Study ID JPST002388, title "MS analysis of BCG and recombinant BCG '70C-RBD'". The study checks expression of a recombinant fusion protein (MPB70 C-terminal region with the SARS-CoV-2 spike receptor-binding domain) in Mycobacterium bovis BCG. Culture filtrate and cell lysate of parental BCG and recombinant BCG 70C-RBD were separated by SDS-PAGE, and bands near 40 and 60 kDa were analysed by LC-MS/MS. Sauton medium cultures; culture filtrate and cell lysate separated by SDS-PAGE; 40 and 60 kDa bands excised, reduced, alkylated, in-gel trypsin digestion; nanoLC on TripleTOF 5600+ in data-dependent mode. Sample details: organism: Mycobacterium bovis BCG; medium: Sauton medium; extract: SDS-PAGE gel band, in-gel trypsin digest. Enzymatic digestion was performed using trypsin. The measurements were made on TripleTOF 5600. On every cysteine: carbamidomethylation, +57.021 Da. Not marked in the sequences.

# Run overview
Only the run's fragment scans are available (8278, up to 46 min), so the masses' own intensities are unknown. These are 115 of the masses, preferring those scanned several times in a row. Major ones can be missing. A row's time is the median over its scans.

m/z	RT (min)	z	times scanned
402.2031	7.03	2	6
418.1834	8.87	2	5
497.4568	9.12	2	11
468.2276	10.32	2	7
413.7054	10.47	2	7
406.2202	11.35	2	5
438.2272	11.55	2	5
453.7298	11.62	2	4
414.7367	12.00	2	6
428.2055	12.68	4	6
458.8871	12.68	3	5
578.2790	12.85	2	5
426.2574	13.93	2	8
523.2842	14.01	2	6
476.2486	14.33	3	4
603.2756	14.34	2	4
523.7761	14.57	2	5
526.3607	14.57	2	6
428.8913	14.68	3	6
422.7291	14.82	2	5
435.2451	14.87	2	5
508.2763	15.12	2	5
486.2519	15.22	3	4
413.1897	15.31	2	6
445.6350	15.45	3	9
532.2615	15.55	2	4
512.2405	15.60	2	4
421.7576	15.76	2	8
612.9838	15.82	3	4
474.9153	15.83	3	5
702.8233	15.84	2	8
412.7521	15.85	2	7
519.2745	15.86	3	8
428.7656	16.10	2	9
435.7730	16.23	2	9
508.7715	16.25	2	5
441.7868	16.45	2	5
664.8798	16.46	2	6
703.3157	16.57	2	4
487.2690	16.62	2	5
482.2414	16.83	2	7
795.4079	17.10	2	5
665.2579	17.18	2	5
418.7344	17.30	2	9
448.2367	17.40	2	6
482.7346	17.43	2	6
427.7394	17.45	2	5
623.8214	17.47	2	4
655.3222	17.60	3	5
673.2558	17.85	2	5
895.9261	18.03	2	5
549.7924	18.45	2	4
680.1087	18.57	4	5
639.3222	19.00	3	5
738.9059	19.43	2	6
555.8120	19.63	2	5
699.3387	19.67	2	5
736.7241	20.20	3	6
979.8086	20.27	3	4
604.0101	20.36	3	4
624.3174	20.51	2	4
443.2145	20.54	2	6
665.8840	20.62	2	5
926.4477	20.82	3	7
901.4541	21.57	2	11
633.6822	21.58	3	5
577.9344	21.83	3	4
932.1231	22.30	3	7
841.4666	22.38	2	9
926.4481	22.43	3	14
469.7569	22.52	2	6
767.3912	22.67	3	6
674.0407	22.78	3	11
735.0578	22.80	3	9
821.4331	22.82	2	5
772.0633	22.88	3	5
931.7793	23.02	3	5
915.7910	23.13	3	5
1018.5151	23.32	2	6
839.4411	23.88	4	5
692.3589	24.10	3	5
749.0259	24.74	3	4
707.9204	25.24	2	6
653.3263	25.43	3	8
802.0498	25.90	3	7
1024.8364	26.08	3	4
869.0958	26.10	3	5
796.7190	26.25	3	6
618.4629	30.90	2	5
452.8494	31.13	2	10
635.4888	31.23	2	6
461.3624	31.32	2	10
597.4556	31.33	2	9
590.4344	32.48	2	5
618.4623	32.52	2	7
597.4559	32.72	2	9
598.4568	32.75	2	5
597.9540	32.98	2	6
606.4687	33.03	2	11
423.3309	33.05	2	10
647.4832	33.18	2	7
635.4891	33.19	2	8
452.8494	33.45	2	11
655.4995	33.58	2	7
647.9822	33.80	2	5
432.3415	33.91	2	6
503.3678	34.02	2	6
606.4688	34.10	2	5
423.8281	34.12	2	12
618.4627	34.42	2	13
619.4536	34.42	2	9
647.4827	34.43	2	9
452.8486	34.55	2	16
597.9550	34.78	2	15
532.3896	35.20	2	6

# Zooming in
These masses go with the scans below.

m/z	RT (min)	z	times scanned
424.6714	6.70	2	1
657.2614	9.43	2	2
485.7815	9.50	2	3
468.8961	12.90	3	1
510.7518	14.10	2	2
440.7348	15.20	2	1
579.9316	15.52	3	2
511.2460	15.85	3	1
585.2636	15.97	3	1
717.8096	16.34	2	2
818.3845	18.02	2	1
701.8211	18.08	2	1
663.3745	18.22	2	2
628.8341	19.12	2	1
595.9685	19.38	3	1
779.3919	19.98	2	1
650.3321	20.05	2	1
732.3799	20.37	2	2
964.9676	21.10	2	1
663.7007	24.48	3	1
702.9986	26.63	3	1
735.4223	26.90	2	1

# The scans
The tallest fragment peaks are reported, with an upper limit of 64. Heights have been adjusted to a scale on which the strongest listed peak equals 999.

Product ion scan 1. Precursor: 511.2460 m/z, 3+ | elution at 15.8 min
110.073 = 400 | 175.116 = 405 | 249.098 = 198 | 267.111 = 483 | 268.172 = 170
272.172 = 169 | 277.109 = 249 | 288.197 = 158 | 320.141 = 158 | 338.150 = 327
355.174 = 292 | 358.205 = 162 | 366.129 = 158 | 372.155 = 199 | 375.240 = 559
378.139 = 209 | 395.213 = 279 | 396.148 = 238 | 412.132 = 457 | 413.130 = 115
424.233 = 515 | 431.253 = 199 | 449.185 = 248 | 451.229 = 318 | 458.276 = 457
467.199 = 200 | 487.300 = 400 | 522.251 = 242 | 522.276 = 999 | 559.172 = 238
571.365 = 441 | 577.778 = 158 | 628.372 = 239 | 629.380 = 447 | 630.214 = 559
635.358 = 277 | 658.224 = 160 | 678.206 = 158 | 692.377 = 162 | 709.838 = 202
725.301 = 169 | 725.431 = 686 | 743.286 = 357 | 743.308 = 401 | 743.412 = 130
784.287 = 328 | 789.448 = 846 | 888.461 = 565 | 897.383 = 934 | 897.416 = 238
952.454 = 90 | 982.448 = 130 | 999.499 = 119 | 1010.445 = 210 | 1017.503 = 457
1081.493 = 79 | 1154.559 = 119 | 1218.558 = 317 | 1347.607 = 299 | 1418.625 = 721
Fragment assignments: 522.28 [y4+] | 897.38 [b8+] | 789.45 [y7+] | 1418.63 [y12+] | 725.43 [y7-CH4SO+] | 888.46 [y8-CH4SO+] | 375.24 [y3+] | 267.11 [int. EH] | 458.28 [y4-CH4SO+] | 1017.50 [y9-CH4SO+] | 175.12 [y1+] | 743.31 [b6+] | 110.07 [Imm-H] | 338.15 [int. AEH] | 451.23 [b4+] | 1218.56 [y10+] | 1347.61 [y11+] | 395.21 [y7++] | 635.36 [y5+] | 449.19 [b8++] | 628.37 [y6-CH4SO+] | 396.15 [int. EHE] | 1010.45 [b9+] | 378.14 [int. EHE-H2O] | 709.84 [y12++] | 372.16 [b6++] | 249.10 [int. EH-H2O] | 725.30 [b6-H2O+] | 358.21 [y3-NH3+] | 692.38 [y6+] | 288.20 [y2+] | 1154.56 [y10-CH4SO+] | 952.45 [y8+] | 1081.49 [y9+]
Likeliest peptide: IAEHEM[Dioxidation]PGLM[Oxidation]SLR (confidence 0.90)

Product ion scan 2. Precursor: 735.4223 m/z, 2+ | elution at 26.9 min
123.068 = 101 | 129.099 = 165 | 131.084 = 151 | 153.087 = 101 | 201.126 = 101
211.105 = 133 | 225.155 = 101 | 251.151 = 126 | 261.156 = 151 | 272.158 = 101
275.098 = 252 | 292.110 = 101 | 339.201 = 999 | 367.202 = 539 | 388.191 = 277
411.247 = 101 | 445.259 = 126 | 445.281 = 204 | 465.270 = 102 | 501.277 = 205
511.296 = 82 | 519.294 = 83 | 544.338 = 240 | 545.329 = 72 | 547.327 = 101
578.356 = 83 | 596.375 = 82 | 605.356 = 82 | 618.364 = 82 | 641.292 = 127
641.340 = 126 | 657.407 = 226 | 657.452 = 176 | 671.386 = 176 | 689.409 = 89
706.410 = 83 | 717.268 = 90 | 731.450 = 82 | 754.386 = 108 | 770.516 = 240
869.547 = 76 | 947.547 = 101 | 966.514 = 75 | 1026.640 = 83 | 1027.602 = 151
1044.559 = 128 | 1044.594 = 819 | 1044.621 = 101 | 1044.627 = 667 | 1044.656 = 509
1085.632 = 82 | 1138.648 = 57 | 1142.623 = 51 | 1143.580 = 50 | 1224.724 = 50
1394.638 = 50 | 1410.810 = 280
Fragment assignments: nothing assigned
Likeliest peptide: unknown

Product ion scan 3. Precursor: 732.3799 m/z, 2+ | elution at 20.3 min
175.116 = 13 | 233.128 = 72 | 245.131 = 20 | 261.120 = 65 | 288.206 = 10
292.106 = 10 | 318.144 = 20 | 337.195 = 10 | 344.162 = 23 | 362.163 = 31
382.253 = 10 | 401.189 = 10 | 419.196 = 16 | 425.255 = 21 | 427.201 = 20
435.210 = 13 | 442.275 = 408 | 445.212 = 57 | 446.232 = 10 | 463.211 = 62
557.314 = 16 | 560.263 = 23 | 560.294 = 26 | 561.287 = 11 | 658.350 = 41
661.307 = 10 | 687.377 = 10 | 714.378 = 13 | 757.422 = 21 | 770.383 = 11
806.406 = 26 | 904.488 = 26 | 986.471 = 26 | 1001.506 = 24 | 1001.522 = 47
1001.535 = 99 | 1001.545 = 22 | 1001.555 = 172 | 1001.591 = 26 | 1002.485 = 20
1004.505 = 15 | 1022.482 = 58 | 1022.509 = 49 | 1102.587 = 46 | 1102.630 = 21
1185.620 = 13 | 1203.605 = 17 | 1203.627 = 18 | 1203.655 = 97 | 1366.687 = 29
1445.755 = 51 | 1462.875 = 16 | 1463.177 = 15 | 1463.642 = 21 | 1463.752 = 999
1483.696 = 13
Fragment assignments: 1463.75 [prec+] | 442.28 [y4+] | 233.13 [a2+] | 261.12 [b2+] | 463.21 [b4+] | 1022.48 [b9+] | 445.21 [b4-H2O+] | 1102.59 [y10+] | 658.35 [y6+] | 362.16 [b3+] | 1366.69 [y12+] | 806.41 [b7+] | 904.49 [y8+] | 344.16 [b3-H2O+] | 560.26 [b5+] | 1001.55 [y9+] | 425.26 [y4-NH3+] | 757.42 [y7+] | 1203.63 [y11+] | 557.31 [y5+] | 1004.51 [b9-H2O+] | 1185.62 [y11-H2O+] | 175.12 [y1+] | 288.21 [y2+]
Likeliest peptide: PYTTPFVTDPGLR (confidence 0.99)

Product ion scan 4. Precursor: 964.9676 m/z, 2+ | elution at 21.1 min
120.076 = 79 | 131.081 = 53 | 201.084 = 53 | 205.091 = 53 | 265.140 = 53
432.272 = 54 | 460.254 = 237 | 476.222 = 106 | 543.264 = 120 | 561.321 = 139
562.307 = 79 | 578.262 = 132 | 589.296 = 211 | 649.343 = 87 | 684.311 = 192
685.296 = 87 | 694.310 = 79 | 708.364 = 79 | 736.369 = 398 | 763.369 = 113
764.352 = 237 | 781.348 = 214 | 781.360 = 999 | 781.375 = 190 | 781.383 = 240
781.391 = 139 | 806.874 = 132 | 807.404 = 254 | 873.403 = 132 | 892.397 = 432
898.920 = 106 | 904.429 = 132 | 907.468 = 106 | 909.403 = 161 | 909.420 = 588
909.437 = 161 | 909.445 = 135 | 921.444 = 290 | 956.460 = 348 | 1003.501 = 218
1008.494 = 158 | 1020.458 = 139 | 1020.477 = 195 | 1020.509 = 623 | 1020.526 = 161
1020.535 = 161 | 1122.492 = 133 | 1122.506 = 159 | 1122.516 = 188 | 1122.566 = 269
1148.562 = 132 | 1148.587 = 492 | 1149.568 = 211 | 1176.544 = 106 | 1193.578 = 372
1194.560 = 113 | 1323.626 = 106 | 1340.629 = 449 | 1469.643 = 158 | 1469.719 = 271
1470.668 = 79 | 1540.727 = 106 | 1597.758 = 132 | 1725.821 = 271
Fragment assignments: 781.36 [y8+] | 1020.51 [b10+] | 909.42 [y9+] | 1340.63 [y13+] | 892.40 [y9-NH3+] | 736.37 [b7+] | 1193.58 [y12+] | 956.46 [prec-NH3++] | 921.44 [b9+] | 1725.82 [b17+] | 1469.72 [b14+] | 807.40 [b8+] | 460.25 [b5+] | 764.35 [y8-NH3+] | 1003.50 [b10-NH3+] | 589.30 [b6+] | 684.31 [y7+] | 1122.52 [y11+] | 1008.49 [y10+] | 1469.64 [y14+] | 904.43 [b9-NH3+] | 578.26 [int. PHSGAQ] | 1148.56 [b11+] | 1597.76 [b16+] | 763.37 [y8-H2O+] | 898.92 [b18++] | 1176.54 [y12-NH3+] | 1323.63 [y13-NH3+] | 1540.73 [y15+] | 708.36 [a7+] | 1470.67 [y14+ isotope] | 201.08 [int. AE]
Likeliest peptide: ALFGAEFANVQPHSGAQAN (confidence 0.99)

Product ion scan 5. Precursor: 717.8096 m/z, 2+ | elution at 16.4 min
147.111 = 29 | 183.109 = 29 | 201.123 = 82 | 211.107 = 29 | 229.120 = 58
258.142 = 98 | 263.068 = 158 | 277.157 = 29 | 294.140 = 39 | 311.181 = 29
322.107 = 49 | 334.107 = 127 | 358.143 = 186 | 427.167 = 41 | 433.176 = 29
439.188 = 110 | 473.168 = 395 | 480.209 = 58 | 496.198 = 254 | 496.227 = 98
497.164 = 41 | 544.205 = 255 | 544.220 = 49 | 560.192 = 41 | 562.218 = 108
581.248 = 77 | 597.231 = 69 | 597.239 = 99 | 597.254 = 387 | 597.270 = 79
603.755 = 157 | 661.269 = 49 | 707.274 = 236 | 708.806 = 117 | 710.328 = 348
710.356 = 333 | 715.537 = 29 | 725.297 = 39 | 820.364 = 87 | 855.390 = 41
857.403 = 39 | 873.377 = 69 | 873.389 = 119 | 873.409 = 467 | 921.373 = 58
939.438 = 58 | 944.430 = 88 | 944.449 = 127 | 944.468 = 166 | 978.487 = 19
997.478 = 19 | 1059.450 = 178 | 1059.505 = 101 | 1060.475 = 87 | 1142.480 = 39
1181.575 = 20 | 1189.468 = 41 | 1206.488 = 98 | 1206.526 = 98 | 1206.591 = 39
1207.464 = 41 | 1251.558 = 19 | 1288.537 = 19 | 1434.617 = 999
Fragment assignments: 1434.62 [prec+] | 873.41 [y7+] | 473.17 [b4-H2O+] | 597.25 [y5+] | 710.33 [y6+] | 544.21 [b5-H2O+] | 496.20 [y4+] | 707.27 [b6-H2O+] | 358.14 [b3-H2O+] | 1059.45 [y9+] | 263.07 [int. M[Oxidation]D] | 603.76 [y10++] | 334.11 [int. M[Oxidation]DA] | 708.81 [prec-H2O++] | 439.19 [y3+] | 562.22 [b5+] | 258.14 [y2-H2O+] | 1206.49 [y10+] | 944.43 [y8+] | 820.36 [b7-H2O+] | 201.12 [a2+] | 921.37 [b8-H2O+] | 229.12 [b2+] | 939.44 [b8+] | 322.11 [int. TGM[Dioxidation]] | 855.39 [y7-H2O+] | 497.16 [int. M[Oxidation]DAY] | 1189.47 [y10-NH3+] | 725.30 [b6+] | 433.18 [int. VM[Oxidation]DA] | 147.11 [y1+] | 211.11 [b2-H2O+] | 277.16 [int. YL] | 1288.54 [b11+]
Likeliest peptide: EVM[Oxidation]DAYLTGM[Dioxidation]EK (confidence 0.90)

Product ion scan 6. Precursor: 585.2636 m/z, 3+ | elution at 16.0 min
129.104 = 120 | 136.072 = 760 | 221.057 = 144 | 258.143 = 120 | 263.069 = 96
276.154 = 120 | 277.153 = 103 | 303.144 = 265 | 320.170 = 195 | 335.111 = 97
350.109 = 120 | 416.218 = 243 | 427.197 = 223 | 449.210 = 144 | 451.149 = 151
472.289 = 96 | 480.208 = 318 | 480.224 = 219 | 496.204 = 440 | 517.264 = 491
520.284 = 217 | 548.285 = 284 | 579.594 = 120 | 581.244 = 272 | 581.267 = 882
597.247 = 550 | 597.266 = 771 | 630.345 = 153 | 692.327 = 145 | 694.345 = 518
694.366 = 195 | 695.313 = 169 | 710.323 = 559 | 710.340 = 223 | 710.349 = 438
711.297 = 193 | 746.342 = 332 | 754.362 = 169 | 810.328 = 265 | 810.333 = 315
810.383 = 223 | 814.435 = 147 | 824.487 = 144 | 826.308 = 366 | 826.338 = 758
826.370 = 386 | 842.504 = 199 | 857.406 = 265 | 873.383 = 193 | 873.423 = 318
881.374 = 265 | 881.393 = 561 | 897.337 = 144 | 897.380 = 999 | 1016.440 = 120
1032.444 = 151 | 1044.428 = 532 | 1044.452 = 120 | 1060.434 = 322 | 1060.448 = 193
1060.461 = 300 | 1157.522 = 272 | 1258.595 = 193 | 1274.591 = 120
Relative to scan 5, the neutral mass is about 319.16 Da heavier. Shared peaks include that scan's y4+, y5+ and y6+. Shifted by that mass: that scan's b2+ to 548.29 (b4+ here), b5+ to 881.37 (b7+ here), b6+ to 1044.45 (b8+ here), b8+ to 1258.60 (b10+ here).
Fragment assignments: 136.07 [a1+] | 597.25 [y5+] | 496.20 [y4+] | 746.34 [b6-CH4SO+] | 810.33 [b6+] | 548.29 [b4+] | 1157.52 [b9+] | 303.14 [b2-NH3+] | 881.37 [b7+] | 710.34 [y6+] | 520.28 [a4+] | 320.17 [b2+] | 1258.60 [b10+] | 873.38 [y7+] | 695.31 [b5+] | 451.15 [int. TGM[Dioxidation]E] | 692.33 [y6-H2O+] | 449.21 [b3+] | 129.10 [y1-H2O+] | 258.14 [y2-H2O+] | 276.15 [y2+] | 579.59 [prec-NH3+++] | 1016.44 [a8+] | 1044.45 [b8+]
Likeliest peptide: YREVM[Oxidation]DAYLTGM[Dioxidation]EK (confidence 0.90)

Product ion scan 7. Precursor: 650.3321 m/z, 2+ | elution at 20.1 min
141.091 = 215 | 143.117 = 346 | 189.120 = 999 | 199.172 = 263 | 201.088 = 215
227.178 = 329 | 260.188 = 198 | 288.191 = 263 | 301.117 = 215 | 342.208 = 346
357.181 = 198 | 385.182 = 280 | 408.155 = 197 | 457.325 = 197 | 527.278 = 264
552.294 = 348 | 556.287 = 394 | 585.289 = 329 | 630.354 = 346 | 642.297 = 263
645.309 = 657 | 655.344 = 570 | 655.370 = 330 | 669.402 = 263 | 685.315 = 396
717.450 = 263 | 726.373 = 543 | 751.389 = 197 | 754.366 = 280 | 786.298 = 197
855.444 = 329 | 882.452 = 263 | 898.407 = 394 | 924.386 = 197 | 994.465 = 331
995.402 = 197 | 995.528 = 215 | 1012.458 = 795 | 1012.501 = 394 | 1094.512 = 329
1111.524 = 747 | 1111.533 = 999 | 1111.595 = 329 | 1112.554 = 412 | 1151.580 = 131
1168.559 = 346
Fragment assignments: 189.12 [y2+] | 1111.53 [b11+] | 1012.46 [b10+] | 645.31 [y7+] | 655.34 [b6+] | 726.37 [b7+] | 1112.55 [b11+ isotope] | 556.29 [y6-H2O+] | 898.41 [b9+] | 342.21 [b3+] | 1168.56 [b12+] | 994.47 [b10-H2O+] | 227.18 [b2+] | 1094.51 [b11-NH3+] | 385.18 [int. QGQA] | 527.28 [b5+] | 199.17 [a2+] | 288.19 [y3+] | 301.12 [int. DQG] | 357.18 [int. LDQ] | 995.40 [b10-NH3+]
Likeliest peptide: LLDQGQAGDNVGL (confidence 0.99)

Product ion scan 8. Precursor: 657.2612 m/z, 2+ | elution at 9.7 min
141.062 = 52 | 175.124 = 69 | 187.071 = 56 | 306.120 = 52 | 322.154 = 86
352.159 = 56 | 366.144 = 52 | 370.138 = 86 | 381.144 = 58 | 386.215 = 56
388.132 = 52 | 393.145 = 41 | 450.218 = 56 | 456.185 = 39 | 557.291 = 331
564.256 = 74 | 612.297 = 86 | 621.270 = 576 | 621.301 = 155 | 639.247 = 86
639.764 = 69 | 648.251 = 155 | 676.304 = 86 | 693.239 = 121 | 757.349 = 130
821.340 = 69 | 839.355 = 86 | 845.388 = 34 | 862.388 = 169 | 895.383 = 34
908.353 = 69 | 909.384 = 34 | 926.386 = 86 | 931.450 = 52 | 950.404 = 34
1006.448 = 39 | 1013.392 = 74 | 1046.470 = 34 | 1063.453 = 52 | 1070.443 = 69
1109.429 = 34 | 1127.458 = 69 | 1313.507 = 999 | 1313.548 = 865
Fragment assignments: 1313.51 [prec+] | 621.27 [y5+] | 862.39 [y7-CH4SO+] | 648.25 [prec-H2O++] | 693.24 [b7+] | 322.15 [y2+] | 370.14 [b5-H2O+] | 839.36 [y6+] | 926.39 [y7+] | 564.26 [y4+] | 1013.39 [y8+] | 1127.46 [y10+] | 175.12 [y1+] | 908.35 [y7-H2O+] | 1070.44 [y9+] | 386.22 [y3-CH4SO+] | 187.07 [b2+] | 450.22 [y3+] | 388.13 [b5+] | 1063.45 [y10-CH4SO+] | 393.15 [int. SSW[Dioxidation]] | 909.38 [y7-NH3+] | 1109.43 [y10-H2O+]
Likeliest peptide: ADGGSSW[Dioxidation]GNQM[Oxidation]R (confidence 0.90)

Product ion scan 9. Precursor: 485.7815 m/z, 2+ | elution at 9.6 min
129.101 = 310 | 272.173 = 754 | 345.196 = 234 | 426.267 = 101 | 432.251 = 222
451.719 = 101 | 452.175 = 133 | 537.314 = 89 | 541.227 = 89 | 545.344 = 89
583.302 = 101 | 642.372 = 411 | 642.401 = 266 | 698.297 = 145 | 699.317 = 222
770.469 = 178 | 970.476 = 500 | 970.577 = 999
Fragment assignments: 642.37 [y6+] | 129.10 [y1-H2O+] | 432.25 [y4+] | 770.47 [y7+] | 545.34 [y5+]
Likeliest peptide: AEKPISPTK (confidence 0.95)

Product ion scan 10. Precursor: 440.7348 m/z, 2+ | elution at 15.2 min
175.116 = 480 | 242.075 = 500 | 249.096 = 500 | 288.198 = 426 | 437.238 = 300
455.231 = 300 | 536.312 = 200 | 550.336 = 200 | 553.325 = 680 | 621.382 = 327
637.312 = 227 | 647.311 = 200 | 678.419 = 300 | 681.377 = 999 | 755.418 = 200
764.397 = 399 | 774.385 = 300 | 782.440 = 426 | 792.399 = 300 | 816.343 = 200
Fragment assignments: nothing assigned
Likeliest peptide: no reliable match

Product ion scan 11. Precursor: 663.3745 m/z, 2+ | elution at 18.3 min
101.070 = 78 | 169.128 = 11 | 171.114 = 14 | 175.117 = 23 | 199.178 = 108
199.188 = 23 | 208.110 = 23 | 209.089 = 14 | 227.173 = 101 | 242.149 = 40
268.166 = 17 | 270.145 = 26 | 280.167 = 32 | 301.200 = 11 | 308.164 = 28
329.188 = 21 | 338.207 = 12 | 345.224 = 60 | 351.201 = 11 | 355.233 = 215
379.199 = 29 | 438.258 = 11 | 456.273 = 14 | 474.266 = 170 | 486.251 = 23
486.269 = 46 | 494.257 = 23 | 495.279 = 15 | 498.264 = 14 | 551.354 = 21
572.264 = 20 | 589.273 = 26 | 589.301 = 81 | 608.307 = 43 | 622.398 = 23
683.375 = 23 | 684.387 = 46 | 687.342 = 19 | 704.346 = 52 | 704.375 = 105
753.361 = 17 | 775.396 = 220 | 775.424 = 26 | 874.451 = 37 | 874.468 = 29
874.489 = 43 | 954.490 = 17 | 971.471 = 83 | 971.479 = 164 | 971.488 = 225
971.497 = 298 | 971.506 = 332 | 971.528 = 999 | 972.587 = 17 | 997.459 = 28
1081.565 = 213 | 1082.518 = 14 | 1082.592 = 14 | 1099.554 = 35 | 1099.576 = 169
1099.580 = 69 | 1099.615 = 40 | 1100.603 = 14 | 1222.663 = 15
Fragment assignments: nothing assigned
Likeliest peptide: no peptide assigned

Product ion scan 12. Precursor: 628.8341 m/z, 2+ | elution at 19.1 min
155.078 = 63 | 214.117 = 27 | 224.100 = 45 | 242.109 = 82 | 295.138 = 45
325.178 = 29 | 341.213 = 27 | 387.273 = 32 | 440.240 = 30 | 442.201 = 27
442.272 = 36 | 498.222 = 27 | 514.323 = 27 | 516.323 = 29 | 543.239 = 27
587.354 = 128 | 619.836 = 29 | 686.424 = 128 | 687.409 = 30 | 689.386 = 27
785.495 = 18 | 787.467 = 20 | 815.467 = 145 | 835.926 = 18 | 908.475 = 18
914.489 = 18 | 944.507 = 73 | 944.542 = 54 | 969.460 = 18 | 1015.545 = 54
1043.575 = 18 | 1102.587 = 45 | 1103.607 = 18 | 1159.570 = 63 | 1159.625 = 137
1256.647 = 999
Fragment assignments: 1256.65 [prec+] | 815.47 [y7+] | 686.42 [y6+] | 587.35 [y5+] | 242.11 [b3+] | 944.51 [y8+] | 1015.55 [y9+] | 224.10 [b3-H2O+] | 295.14 [b4-H2O+] | 1102.59 [y10+] | 387.27 [y3+] | 619.84 [prec-H2O++] | 516.32 [y4+] | 214.12 [a3+] | 442.20 [b5+] | 969.46 [b10+] | 1103.61 [y10+ isotope]
Likeliest peptide: PGSAEEVAEVLR (confidence 0.90)

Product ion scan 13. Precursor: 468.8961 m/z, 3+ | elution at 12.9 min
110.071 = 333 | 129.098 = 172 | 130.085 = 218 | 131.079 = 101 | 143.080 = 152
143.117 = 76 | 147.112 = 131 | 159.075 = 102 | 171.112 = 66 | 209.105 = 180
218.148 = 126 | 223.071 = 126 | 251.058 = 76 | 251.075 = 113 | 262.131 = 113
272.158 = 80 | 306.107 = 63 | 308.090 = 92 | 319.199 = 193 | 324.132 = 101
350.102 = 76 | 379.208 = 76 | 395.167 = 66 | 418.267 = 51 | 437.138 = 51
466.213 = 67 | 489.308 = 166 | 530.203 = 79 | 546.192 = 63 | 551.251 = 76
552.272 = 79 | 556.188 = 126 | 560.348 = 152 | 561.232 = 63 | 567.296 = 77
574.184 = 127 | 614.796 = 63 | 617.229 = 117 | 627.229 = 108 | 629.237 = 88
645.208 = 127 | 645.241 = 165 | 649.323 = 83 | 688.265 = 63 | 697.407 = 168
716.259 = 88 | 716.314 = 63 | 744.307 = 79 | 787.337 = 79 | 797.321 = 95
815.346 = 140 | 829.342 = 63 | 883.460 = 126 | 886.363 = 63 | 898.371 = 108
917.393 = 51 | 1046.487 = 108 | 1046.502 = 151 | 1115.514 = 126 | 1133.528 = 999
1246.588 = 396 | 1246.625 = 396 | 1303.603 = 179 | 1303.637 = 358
Fragment assignments: 1133.53 [y11+] | 1246.63 [y12+] | 1303.64 [y13+] | 110.07 [Imm-H] | 130.09 [y1-NH3+] | 319.20 [y3+] | 209.11 [int. HA] | 697.41 [y7+] | 489.31 [y5+] | 143.08 [int. AA] | 560.35 [y6+] | 147.11 [y1+] | 218.15 [y2+] | 223.07 [int. SM[Dioxidation]-CO] | 883.46 [y9+] | 1115.51 [y11-H2O+] | 251.08 [int. SM[Dioxidation]] | 898.37 [b9-H2O+] | 1046.49 [y10+] | 159.08 [b2+] | 131.08 [a2+] | 324.13 [int. GEH] | 308.09 [int. SM[Dioxidation]G] | 272.16 [b3+] | 379.21 [int. HAAV] | 350.10 [int. M[Dioxidation]GE] | 143.12 [int. GL-CO] | 171.11 [int. GL] | 395.17 [int. GEHA] | 561.23 [b6-H2O+] | 614.80 [y12-H2O++] | 418.27 [y4+] | 437.14 [int. SM[Dioxidation]GE]
Likeliest peptide: TGLSM[Dioxidation]GEHAAVTAK (confidence 0.90)

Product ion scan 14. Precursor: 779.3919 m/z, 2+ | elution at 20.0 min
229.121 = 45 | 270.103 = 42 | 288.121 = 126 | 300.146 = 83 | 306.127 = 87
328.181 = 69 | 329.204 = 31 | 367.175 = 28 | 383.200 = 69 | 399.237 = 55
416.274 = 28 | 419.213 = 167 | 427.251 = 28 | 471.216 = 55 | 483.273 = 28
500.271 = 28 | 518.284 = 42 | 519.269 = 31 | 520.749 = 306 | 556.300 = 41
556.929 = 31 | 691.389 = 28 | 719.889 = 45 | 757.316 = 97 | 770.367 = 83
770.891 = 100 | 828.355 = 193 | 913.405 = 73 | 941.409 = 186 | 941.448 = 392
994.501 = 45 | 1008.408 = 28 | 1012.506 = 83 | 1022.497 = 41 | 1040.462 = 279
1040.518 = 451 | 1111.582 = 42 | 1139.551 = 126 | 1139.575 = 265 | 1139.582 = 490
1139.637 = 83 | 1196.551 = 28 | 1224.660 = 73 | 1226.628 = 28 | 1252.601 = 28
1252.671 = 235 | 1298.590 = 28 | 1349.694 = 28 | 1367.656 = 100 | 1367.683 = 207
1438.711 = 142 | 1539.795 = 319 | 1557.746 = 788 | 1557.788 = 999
Fragment assignments: 1557.79 [prec+] | 1040.52 [b10+] | 941.45 [b9+] | 520.75 [b10++] | 1139.58 [b11+] | 1252.67 [b12+] | 1367.68 [b13+] | 828.36 [b8+] | 419.21 [y4+] | 1438.71 [b14+] | 288.12 [y3-H2O+] | 770.89 [prec-NH3++] | 757.32 [b7+] | 306.13 [y3+] | 770.37 [prec-H2O++] | 1012.51 [a10+] | 1224.66 [a12+] | 383.20 [b3+] | 471.22 [b9++] | 719.89 [b14++] | 229.12 [int. ID] | 518.28 [y5+] | 1111.58 [a11+] | 1022.50 [b10-H2O+] | 500.27 [y5-H2O+] | 427.25 [int. VVID] | 1349.69 [b13-H2O+]
Likeliest peptide: RPEGSDDALVVIDAT (confidence 0.99)

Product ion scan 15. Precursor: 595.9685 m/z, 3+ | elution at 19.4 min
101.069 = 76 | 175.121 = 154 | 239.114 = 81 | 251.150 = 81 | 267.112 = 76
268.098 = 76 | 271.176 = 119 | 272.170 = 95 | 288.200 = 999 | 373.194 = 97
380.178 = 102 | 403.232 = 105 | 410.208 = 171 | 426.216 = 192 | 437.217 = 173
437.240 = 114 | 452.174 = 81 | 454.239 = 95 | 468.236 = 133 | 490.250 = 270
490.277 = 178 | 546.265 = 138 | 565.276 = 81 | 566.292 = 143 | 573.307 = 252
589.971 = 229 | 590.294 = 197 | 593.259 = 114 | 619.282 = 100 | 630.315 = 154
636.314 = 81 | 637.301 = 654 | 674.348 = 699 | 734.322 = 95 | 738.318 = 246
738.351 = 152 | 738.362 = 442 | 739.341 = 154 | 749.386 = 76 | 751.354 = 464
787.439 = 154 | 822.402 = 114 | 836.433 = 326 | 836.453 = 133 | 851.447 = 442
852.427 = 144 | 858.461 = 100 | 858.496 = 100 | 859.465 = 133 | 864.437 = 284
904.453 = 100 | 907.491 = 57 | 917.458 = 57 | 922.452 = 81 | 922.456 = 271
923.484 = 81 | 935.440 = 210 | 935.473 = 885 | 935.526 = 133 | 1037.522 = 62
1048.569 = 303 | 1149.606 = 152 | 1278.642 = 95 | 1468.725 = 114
Fragment assignments: 288.20 [y2+] | 935.47 [b8+] | 674.35 [y6-CH4SO+] | 637.30 [y5+] | 751.35 [b6+] | 851.45 [y7+] | 1048.57 [b9+] | 864.44 [b7+] | 922.46 [y8+] | 490.25 [y4+] | 573.31 [y5-CH4SO+] | 589.97 [prec-H2O+++] | 590.29 [prec-NH3+++] | 426.22 [y7++] | 175.12 [y1+] | 787.44 [y7-CH4SO+] | 738.35 [y6+] | 1149.61 [b10+] | 566.29 [b4+] | 468.24 [b8++] | 836.45 [a7+] | 271.18 [y2-NH3+] | 437.24 [b3+] | 1468.73 [y13-H2O+] | 403.23 [y3+] | 619.28 [y5-H2O+] | 858.46 [y8-CH4SO+] | 904.45 [y8-H2O+] | 734.32 [b6-NH3+] | 1278.64 [b11-H2O+] | 272.17 [a2+] | 239.11 [int. HE-CO] | 251.15 [int. LH] | 101.07 [Imm-Q] | 267.11 [int. HE] | 907.49 [a8+] | 917.46 [b8-H2O+]
Likeliest peptide: WLHEQGIALTM[Oxidation]SDLR (confidence 0.99)

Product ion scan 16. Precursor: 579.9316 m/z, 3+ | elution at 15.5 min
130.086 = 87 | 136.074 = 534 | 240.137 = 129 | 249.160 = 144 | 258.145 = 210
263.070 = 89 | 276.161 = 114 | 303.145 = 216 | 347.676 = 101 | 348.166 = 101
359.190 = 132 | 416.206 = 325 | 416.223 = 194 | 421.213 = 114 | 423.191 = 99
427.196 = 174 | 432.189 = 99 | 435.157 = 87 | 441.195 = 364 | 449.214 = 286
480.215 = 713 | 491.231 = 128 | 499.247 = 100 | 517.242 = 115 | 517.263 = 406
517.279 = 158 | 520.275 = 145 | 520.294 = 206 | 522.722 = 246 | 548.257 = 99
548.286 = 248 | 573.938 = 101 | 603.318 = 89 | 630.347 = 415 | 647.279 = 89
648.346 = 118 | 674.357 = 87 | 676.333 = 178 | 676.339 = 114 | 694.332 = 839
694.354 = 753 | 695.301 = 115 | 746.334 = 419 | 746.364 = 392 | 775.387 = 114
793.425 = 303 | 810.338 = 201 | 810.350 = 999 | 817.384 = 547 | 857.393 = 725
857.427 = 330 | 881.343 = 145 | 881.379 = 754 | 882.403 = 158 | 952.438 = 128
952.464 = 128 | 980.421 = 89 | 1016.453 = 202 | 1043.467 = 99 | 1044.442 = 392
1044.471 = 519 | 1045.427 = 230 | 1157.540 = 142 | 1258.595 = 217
Relative to scan 6, the neutral mass is about 16.00 Da lighter. Recurring here: scan 6's b4+, b5+, b6+, b7+, b8+, b9+, b10+ and y2+. Shifted by that mass: scan 6's y4+ to 480.22, y6+ to 694.35, y7+ to 857.39.
Fragment assignments: 810.35 [b6+] | 881.38 [b7+] | 694.35 [y6+] | 857.39 [y7+] | 480.22 [y4+] | 817.38 [b7-CH4SO+] | 136.07 [Imm-Y] | 630.35 [y6-CH4SO+] | 517.26 [y5-CH4SO+] | 1044.44 [b8+] | 441.20 [b7++] | 449.21 [b3+] | 548.29 [b4+] | 522.72 [b8++] | 1258.60 [b10+] | 303.15 [b2-NH3+] | 258.15 [y2-H2O+] | 520.29 [a4+] | 1016.45 [a8+] | 676.33 [y6-H2O+] | 1157.54 [b9+] | 359.19 [y3-CH4SO+] | 695.30 [b5+] | 276.16 [y2+] | 421.21 [a3+] | 348.17 [b5++] | 347.68 [y6++] | 573.94 [prec-H2O+++] | 423.19 [y3+] | 432.19 [b3-NH3+] | 1043.47 [y9+] | 263.07 [int. M[Oxidation]D] | 130.09 [y1-NH3+] | 435.16 [int. TGM[Oxidation]E]
Likeliest peptide: YREVM[Oxidation]DAYLTGM[Oxidation]EK (confidence 0.99)

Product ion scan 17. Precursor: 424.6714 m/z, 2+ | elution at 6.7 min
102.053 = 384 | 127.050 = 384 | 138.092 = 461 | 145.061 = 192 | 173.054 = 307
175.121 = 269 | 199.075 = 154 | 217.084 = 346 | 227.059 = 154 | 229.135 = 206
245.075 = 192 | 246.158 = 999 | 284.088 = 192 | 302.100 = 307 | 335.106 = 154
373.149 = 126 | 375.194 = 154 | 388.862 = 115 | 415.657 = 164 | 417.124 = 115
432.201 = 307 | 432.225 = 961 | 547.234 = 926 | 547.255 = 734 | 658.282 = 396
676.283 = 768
Fragment assignments: 246.16 [y2+] | 432.23 [y4+] | 676.28 [y6+] | 547.26 [y5+] | 658.28 [y6-H2O+] | 102.05 [Imm-E] | 217.08 [int. DE-CO] | 173.05 [b2+] | 302.10 [b3+] | 175.12 [y1+] | 229.14 [y2-NH3+] | 145.06 [a2+] | 245.08 [int. DE] | 284.09 [b3-H2O+] | 415.66 [prec-H2O++] | 375.19 [y3+] | 417.12 [b4+]
Likeliest peptide: GDEDGEAR (confidence 0.99)

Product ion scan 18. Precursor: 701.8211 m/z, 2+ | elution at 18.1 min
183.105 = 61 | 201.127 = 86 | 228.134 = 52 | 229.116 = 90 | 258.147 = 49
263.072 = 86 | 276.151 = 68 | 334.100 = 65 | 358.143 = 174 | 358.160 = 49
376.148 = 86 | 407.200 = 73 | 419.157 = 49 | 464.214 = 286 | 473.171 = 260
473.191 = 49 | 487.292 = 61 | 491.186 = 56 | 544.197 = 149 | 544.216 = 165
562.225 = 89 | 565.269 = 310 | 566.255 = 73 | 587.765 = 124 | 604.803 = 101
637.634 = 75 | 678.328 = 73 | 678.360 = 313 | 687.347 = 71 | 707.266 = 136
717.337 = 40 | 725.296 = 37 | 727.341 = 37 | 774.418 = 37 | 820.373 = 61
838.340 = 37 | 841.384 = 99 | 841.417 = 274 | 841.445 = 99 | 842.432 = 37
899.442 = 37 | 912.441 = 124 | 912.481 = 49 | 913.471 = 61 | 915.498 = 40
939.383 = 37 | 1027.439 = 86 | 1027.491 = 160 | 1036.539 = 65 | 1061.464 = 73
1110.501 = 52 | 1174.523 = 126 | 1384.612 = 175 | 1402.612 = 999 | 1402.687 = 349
Compared with scan 5, the neutral mass is about 31.98 Da lighter. The peaks in common include scan 5's b2+, b5+ and b6+. Shifted by that mass: that scan's y3+ to 407.20, y4+ to 464.21, y5+ to 565.27, y6+ to 678.36, y7+ to 841.42.
Fragment assignments: 678.36 [y6+] | 565.27 [y5+] | 464.21 [y4+] | 841.42 [y7+] | 473.17 [b4-H2O+] | 358.14 [b3-H2O+] | 544.22 [b5-H2O+] | 1027.49 [y9+] | 707.27 [b6-H2O+] | 1174.52 [y10+] | 587.77 [y10++] | 912.44 [y8+] | 229.12 [b2+] | 562.23 [b5+] | 201.13 [a2+] | 263.07 [int. M[Oxidation]D] | 376.15 [b3+] | 407.20 [y3+] | 276.15 [y2+] | 820.37 [b7-H2O+] | 491.19 [b4+] | 258.15 [y2-H2O+] | 419.16 [int. TGME] | 939.38 [b8+] | 725.30 [b6+] | 838.34 [b7+] | 842.43 [y7+ isotope]
Likeliest peptide: EVM[Oxidation]DAYLTGMEK (confidence 0.90)

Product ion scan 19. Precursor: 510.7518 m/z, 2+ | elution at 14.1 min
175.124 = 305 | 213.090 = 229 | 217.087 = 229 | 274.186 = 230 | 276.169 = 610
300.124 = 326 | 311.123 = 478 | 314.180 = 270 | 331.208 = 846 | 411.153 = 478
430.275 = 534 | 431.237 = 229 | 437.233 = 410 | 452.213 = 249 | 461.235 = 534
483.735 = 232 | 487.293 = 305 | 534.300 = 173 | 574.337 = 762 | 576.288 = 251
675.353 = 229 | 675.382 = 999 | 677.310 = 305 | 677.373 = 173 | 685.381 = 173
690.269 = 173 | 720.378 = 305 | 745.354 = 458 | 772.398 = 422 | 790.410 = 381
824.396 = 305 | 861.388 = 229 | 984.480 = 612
Fragment assignments: 675.38 [y7+] | 331.21 [y3+] | 574.34 [y6+] | 430.28 [y4+] | 772.40 [y8-H2O+] | 437.23 [y9-H2O++] | 790.41 [y8+] | 175.12 [y1+] | 487.29 [y5+] | 314.18 [y3-NH3+] | 274.19 [y2+] | 213.09 [b2-H2O+] | 690.27 [b7+]
Likeliest peptide: [Acetyl]-STDTSGVGVR (confidence 0.99)

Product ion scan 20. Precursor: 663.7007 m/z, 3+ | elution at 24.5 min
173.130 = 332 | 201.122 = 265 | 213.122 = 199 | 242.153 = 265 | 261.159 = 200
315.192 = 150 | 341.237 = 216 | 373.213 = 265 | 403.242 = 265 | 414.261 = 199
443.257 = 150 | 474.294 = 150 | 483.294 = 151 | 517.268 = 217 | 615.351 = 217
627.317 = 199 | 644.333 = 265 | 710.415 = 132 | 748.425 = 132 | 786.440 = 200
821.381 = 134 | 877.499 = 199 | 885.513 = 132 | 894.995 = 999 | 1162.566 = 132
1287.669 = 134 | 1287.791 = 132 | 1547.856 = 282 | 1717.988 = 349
Fragment assignments: 895.00 [y17++] | 1717.99 [y16+] | 173.13 [a2+] | 1547.86 [y14+] | 201.12 [b2+] | 242.15 [y4-H2O++] | 373.21 [y3+] | 644.33 [y12++] | 261.16 [int. LF] | 786.44 [y7+] | 483.29 [y4-H2O+] | 443.26 [y8++] | 1287.67 [y12+] | 885.51 [y8+]
Likeliest peptide: SIAGLFLTTEAVVADKPEK (confidence 0.90)

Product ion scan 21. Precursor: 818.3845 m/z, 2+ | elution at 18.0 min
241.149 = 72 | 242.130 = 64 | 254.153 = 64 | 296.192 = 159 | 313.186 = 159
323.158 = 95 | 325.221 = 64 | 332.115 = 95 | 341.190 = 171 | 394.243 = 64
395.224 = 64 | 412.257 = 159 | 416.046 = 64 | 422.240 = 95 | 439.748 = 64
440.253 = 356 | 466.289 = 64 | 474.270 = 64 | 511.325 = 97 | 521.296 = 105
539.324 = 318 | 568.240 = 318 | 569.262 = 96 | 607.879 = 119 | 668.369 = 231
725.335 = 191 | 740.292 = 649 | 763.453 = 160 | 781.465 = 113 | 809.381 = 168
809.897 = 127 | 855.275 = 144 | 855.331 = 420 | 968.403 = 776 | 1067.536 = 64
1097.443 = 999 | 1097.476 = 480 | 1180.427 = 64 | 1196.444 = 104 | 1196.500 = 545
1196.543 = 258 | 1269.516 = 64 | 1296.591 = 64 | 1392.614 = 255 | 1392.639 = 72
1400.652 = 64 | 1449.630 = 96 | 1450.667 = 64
Fragment assignments: 1097.44 [y9+] | 968.40 [y8+] | 740.29 [y6+] | 1196.50 [y10+] | 855.33 [y7+] | 440.25 [b5+] | 539.32 [b6+] | 568.24 [y4+] | 668.37 [b7+] | 725.34 [y13++] | 341.19 [b4+] | 809.38 [prec-H2O++] | 763.45 [b8-H2O+] | 313.19 [a4+] | 412.26 [a5+] | 781.47 [b8+] | 521.30 [b6-H2O+] | 511.33 [a6+] | 1449.63 [y13+] | 422.24 [b5-H2O+] | 1392.64 [y12+] | 254.15 [int. GPV]
Likeliest peptide: VSGPVVELDGDEM[Dioxidation]TR (confidence 0.85)

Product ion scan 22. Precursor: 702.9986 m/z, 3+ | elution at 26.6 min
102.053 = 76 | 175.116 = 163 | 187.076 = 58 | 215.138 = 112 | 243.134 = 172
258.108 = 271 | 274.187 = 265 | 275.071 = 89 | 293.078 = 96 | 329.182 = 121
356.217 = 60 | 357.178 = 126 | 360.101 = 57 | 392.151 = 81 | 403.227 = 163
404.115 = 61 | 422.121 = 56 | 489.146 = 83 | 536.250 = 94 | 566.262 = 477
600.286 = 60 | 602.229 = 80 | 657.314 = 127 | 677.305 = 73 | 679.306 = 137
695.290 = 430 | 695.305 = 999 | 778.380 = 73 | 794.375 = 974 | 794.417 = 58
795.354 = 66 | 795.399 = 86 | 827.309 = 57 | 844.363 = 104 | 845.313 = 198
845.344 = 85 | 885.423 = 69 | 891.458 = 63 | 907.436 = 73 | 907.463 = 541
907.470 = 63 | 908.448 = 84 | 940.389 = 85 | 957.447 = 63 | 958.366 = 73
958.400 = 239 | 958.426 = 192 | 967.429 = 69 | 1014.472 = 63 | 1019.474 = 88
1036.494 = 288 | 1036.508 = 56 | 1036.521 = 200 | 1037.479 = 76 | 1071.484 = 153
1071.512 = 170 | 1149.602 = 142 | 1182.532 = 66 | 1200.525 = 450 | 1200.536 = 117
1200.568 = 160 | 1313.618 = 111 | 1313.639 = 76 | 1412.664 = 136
Fragment assignments: 695.31 [y5+] | 794.38 [y6+] | 907.46 [y7+] | 566.26 [y4+] | 1200.53 [b11+] | 1036.49 [y8+] | 258.11 [b3+] | 274.19 [y2+] | 958.40 [b9+] | 845.31 [b8+] | 243.13 [int. EL] | 175.12 [y1+] | 403.23 [y3+] | 1071.48 [b10+] | 1149.60 [y9+] | 1412.66 [b13+] | 357.18 [b4+] | 329.18 [a4+] | 215.14 [int. EL-CO] | 1313.62 [b12+] | 293.08 [int. EM[Dioxidation]] | 275.07 [int. EM[Dioxidation]-H2O] | 1019.47 [y8-NH3+] | 940.39 [b9-H2O+] | 489.15 [int. DDEE] | 392.15 [int. VEM[Dioxidation]] | 102.05 [Imm-E] | 677.31 [y5-H2O+] | 1182.53 [b11-H2O+] | 404.12 [int. EM[Dioxidation]E-H2O] | 356.22 [int. ELL] | 187.08 [b2+] | 360.10 [int. DDE] | 827.31 [b8-H2O+] | 422.12 [int. EM[Dioxidation]E]
Likeliest peptide: ADAVDDEELLELVEM[Dioxidation]EVR (confidence 0.90)

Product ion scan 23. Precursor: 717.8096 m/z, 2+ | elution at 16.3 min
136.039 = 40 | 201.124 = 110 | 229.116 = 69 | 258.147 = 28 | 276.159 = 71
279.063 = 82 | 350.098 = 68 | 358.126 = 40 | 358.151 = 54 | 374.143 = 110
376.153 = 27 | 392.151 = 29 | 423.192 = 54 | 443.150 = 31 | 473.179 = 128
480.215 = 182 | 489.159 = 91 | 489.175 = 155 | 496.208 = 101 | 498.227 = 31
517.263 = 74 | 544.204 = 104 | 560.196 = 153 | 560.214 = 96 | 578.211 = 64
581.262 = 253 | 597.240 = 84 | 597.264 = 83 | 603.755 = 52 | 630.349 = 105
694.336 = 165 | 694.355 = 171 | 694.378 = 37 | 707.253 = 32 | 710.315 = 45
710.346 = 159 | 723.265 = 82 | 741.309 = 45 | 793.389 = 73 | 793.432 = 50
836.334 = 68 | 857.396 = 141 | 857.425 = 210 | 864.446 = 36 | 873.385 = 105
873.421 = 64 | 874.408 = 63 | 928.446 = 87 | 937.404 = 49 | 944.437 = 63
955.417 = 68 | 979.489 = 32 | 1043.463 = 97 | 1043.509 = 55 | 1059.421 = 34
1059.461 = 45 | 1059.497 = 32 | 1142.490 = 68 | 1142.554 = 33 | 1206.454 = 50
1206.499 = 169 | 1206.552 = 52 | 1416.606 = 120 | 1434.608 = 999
The same precursor as scan 5 and at about the same time. A modification may sit on another residue here, which would move the fragments between the two sites. Recurring here: scan 5's b2+, y10+ and y10++.
Fragment assignments: 1434.61 [prec+] | 581.26 [y5+] | 480.22 [y4+] | 1206.50 [y10+] | 694.34 [y6+] | 560.20 [b5-H2O+] | 857.40 [y7+] | 374.14 [b3-H2O+] | 201.12 [a2+] | 630.35 [y6-CH4SO+] | 1043.46 [y9+] | 489.16 [b4-H2O+] | 928.45 [y8+] | 723.27 [b6-H2O+] | 517.26 [y5-CH4SO+] | 276.16 [y2+] | 229.12 [b2+] | 1142.49 [y10-CH4SO+] | 350.10 [int. M[Dioxidation]DA] | 955.42 [b8+] | 836.33 [b7-H2O+] | 578.21 [b5+] | 423.19 [y3+] | 603.76 [y10++] | 937.40 [b8-H2O+] | 864.45 [y8-CH4SO+] | 392.15 [b3+] | 258.15 [y2-H2O+]
Likeliest peptide: EVM[Dioxidation]DAYLTGM[Oxidation]EK (confidence 0.90)

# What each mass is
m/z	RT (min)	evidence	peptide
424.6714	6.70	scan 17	GDEDGEAR
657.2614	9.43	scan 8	ADGGSSW[Dioxidation]GNQM[Oxidation]R
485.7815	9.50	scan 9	AEKPISPTK
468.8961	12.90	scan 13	TGLSM[Dioxidation]GEHAAVTAK
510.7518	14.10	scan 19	[Acetyl]-STDTSGVGVR
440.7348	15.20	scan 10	no label
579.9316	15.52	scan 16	YREVM[Oxidation]DAYLTGM[Oxidation]EK
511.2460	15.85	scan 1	IAEHEM[Dioxidation]PGLM[Oxidation]SLR
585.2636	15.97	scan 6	YREVM[Oxidation]DAYLTGM[Dioxidation]EK
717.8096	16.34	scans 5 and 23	EVM[Dioxidation]DAYLTGM[Oxidation]EK
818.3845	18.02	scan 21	VSGPVVELDGDEM[Dioxidation]TR
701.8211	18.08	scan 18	EVM[Oxidation]DAYLTGMEK
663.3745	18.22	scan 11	no label
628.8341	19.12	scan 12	PGSAEEVAEVLR
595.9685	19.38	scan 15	WLHEQGIALTM[Oxidation]SDLR
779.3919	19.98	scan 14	RPEGSDDALVVIDAT
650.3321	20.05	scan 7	LLDQGQAGDNVGL
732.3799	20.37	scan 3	PYTTPFVTDPGLR
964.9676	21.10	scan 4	ALFGAEFANVQPHSGAQAN
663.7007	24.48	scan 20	SIAGLFLTTEAVVADKPEK
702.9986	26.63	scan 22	ADAVDDEELLELVEM[Dioxidation]EVR
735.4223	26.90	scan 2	no label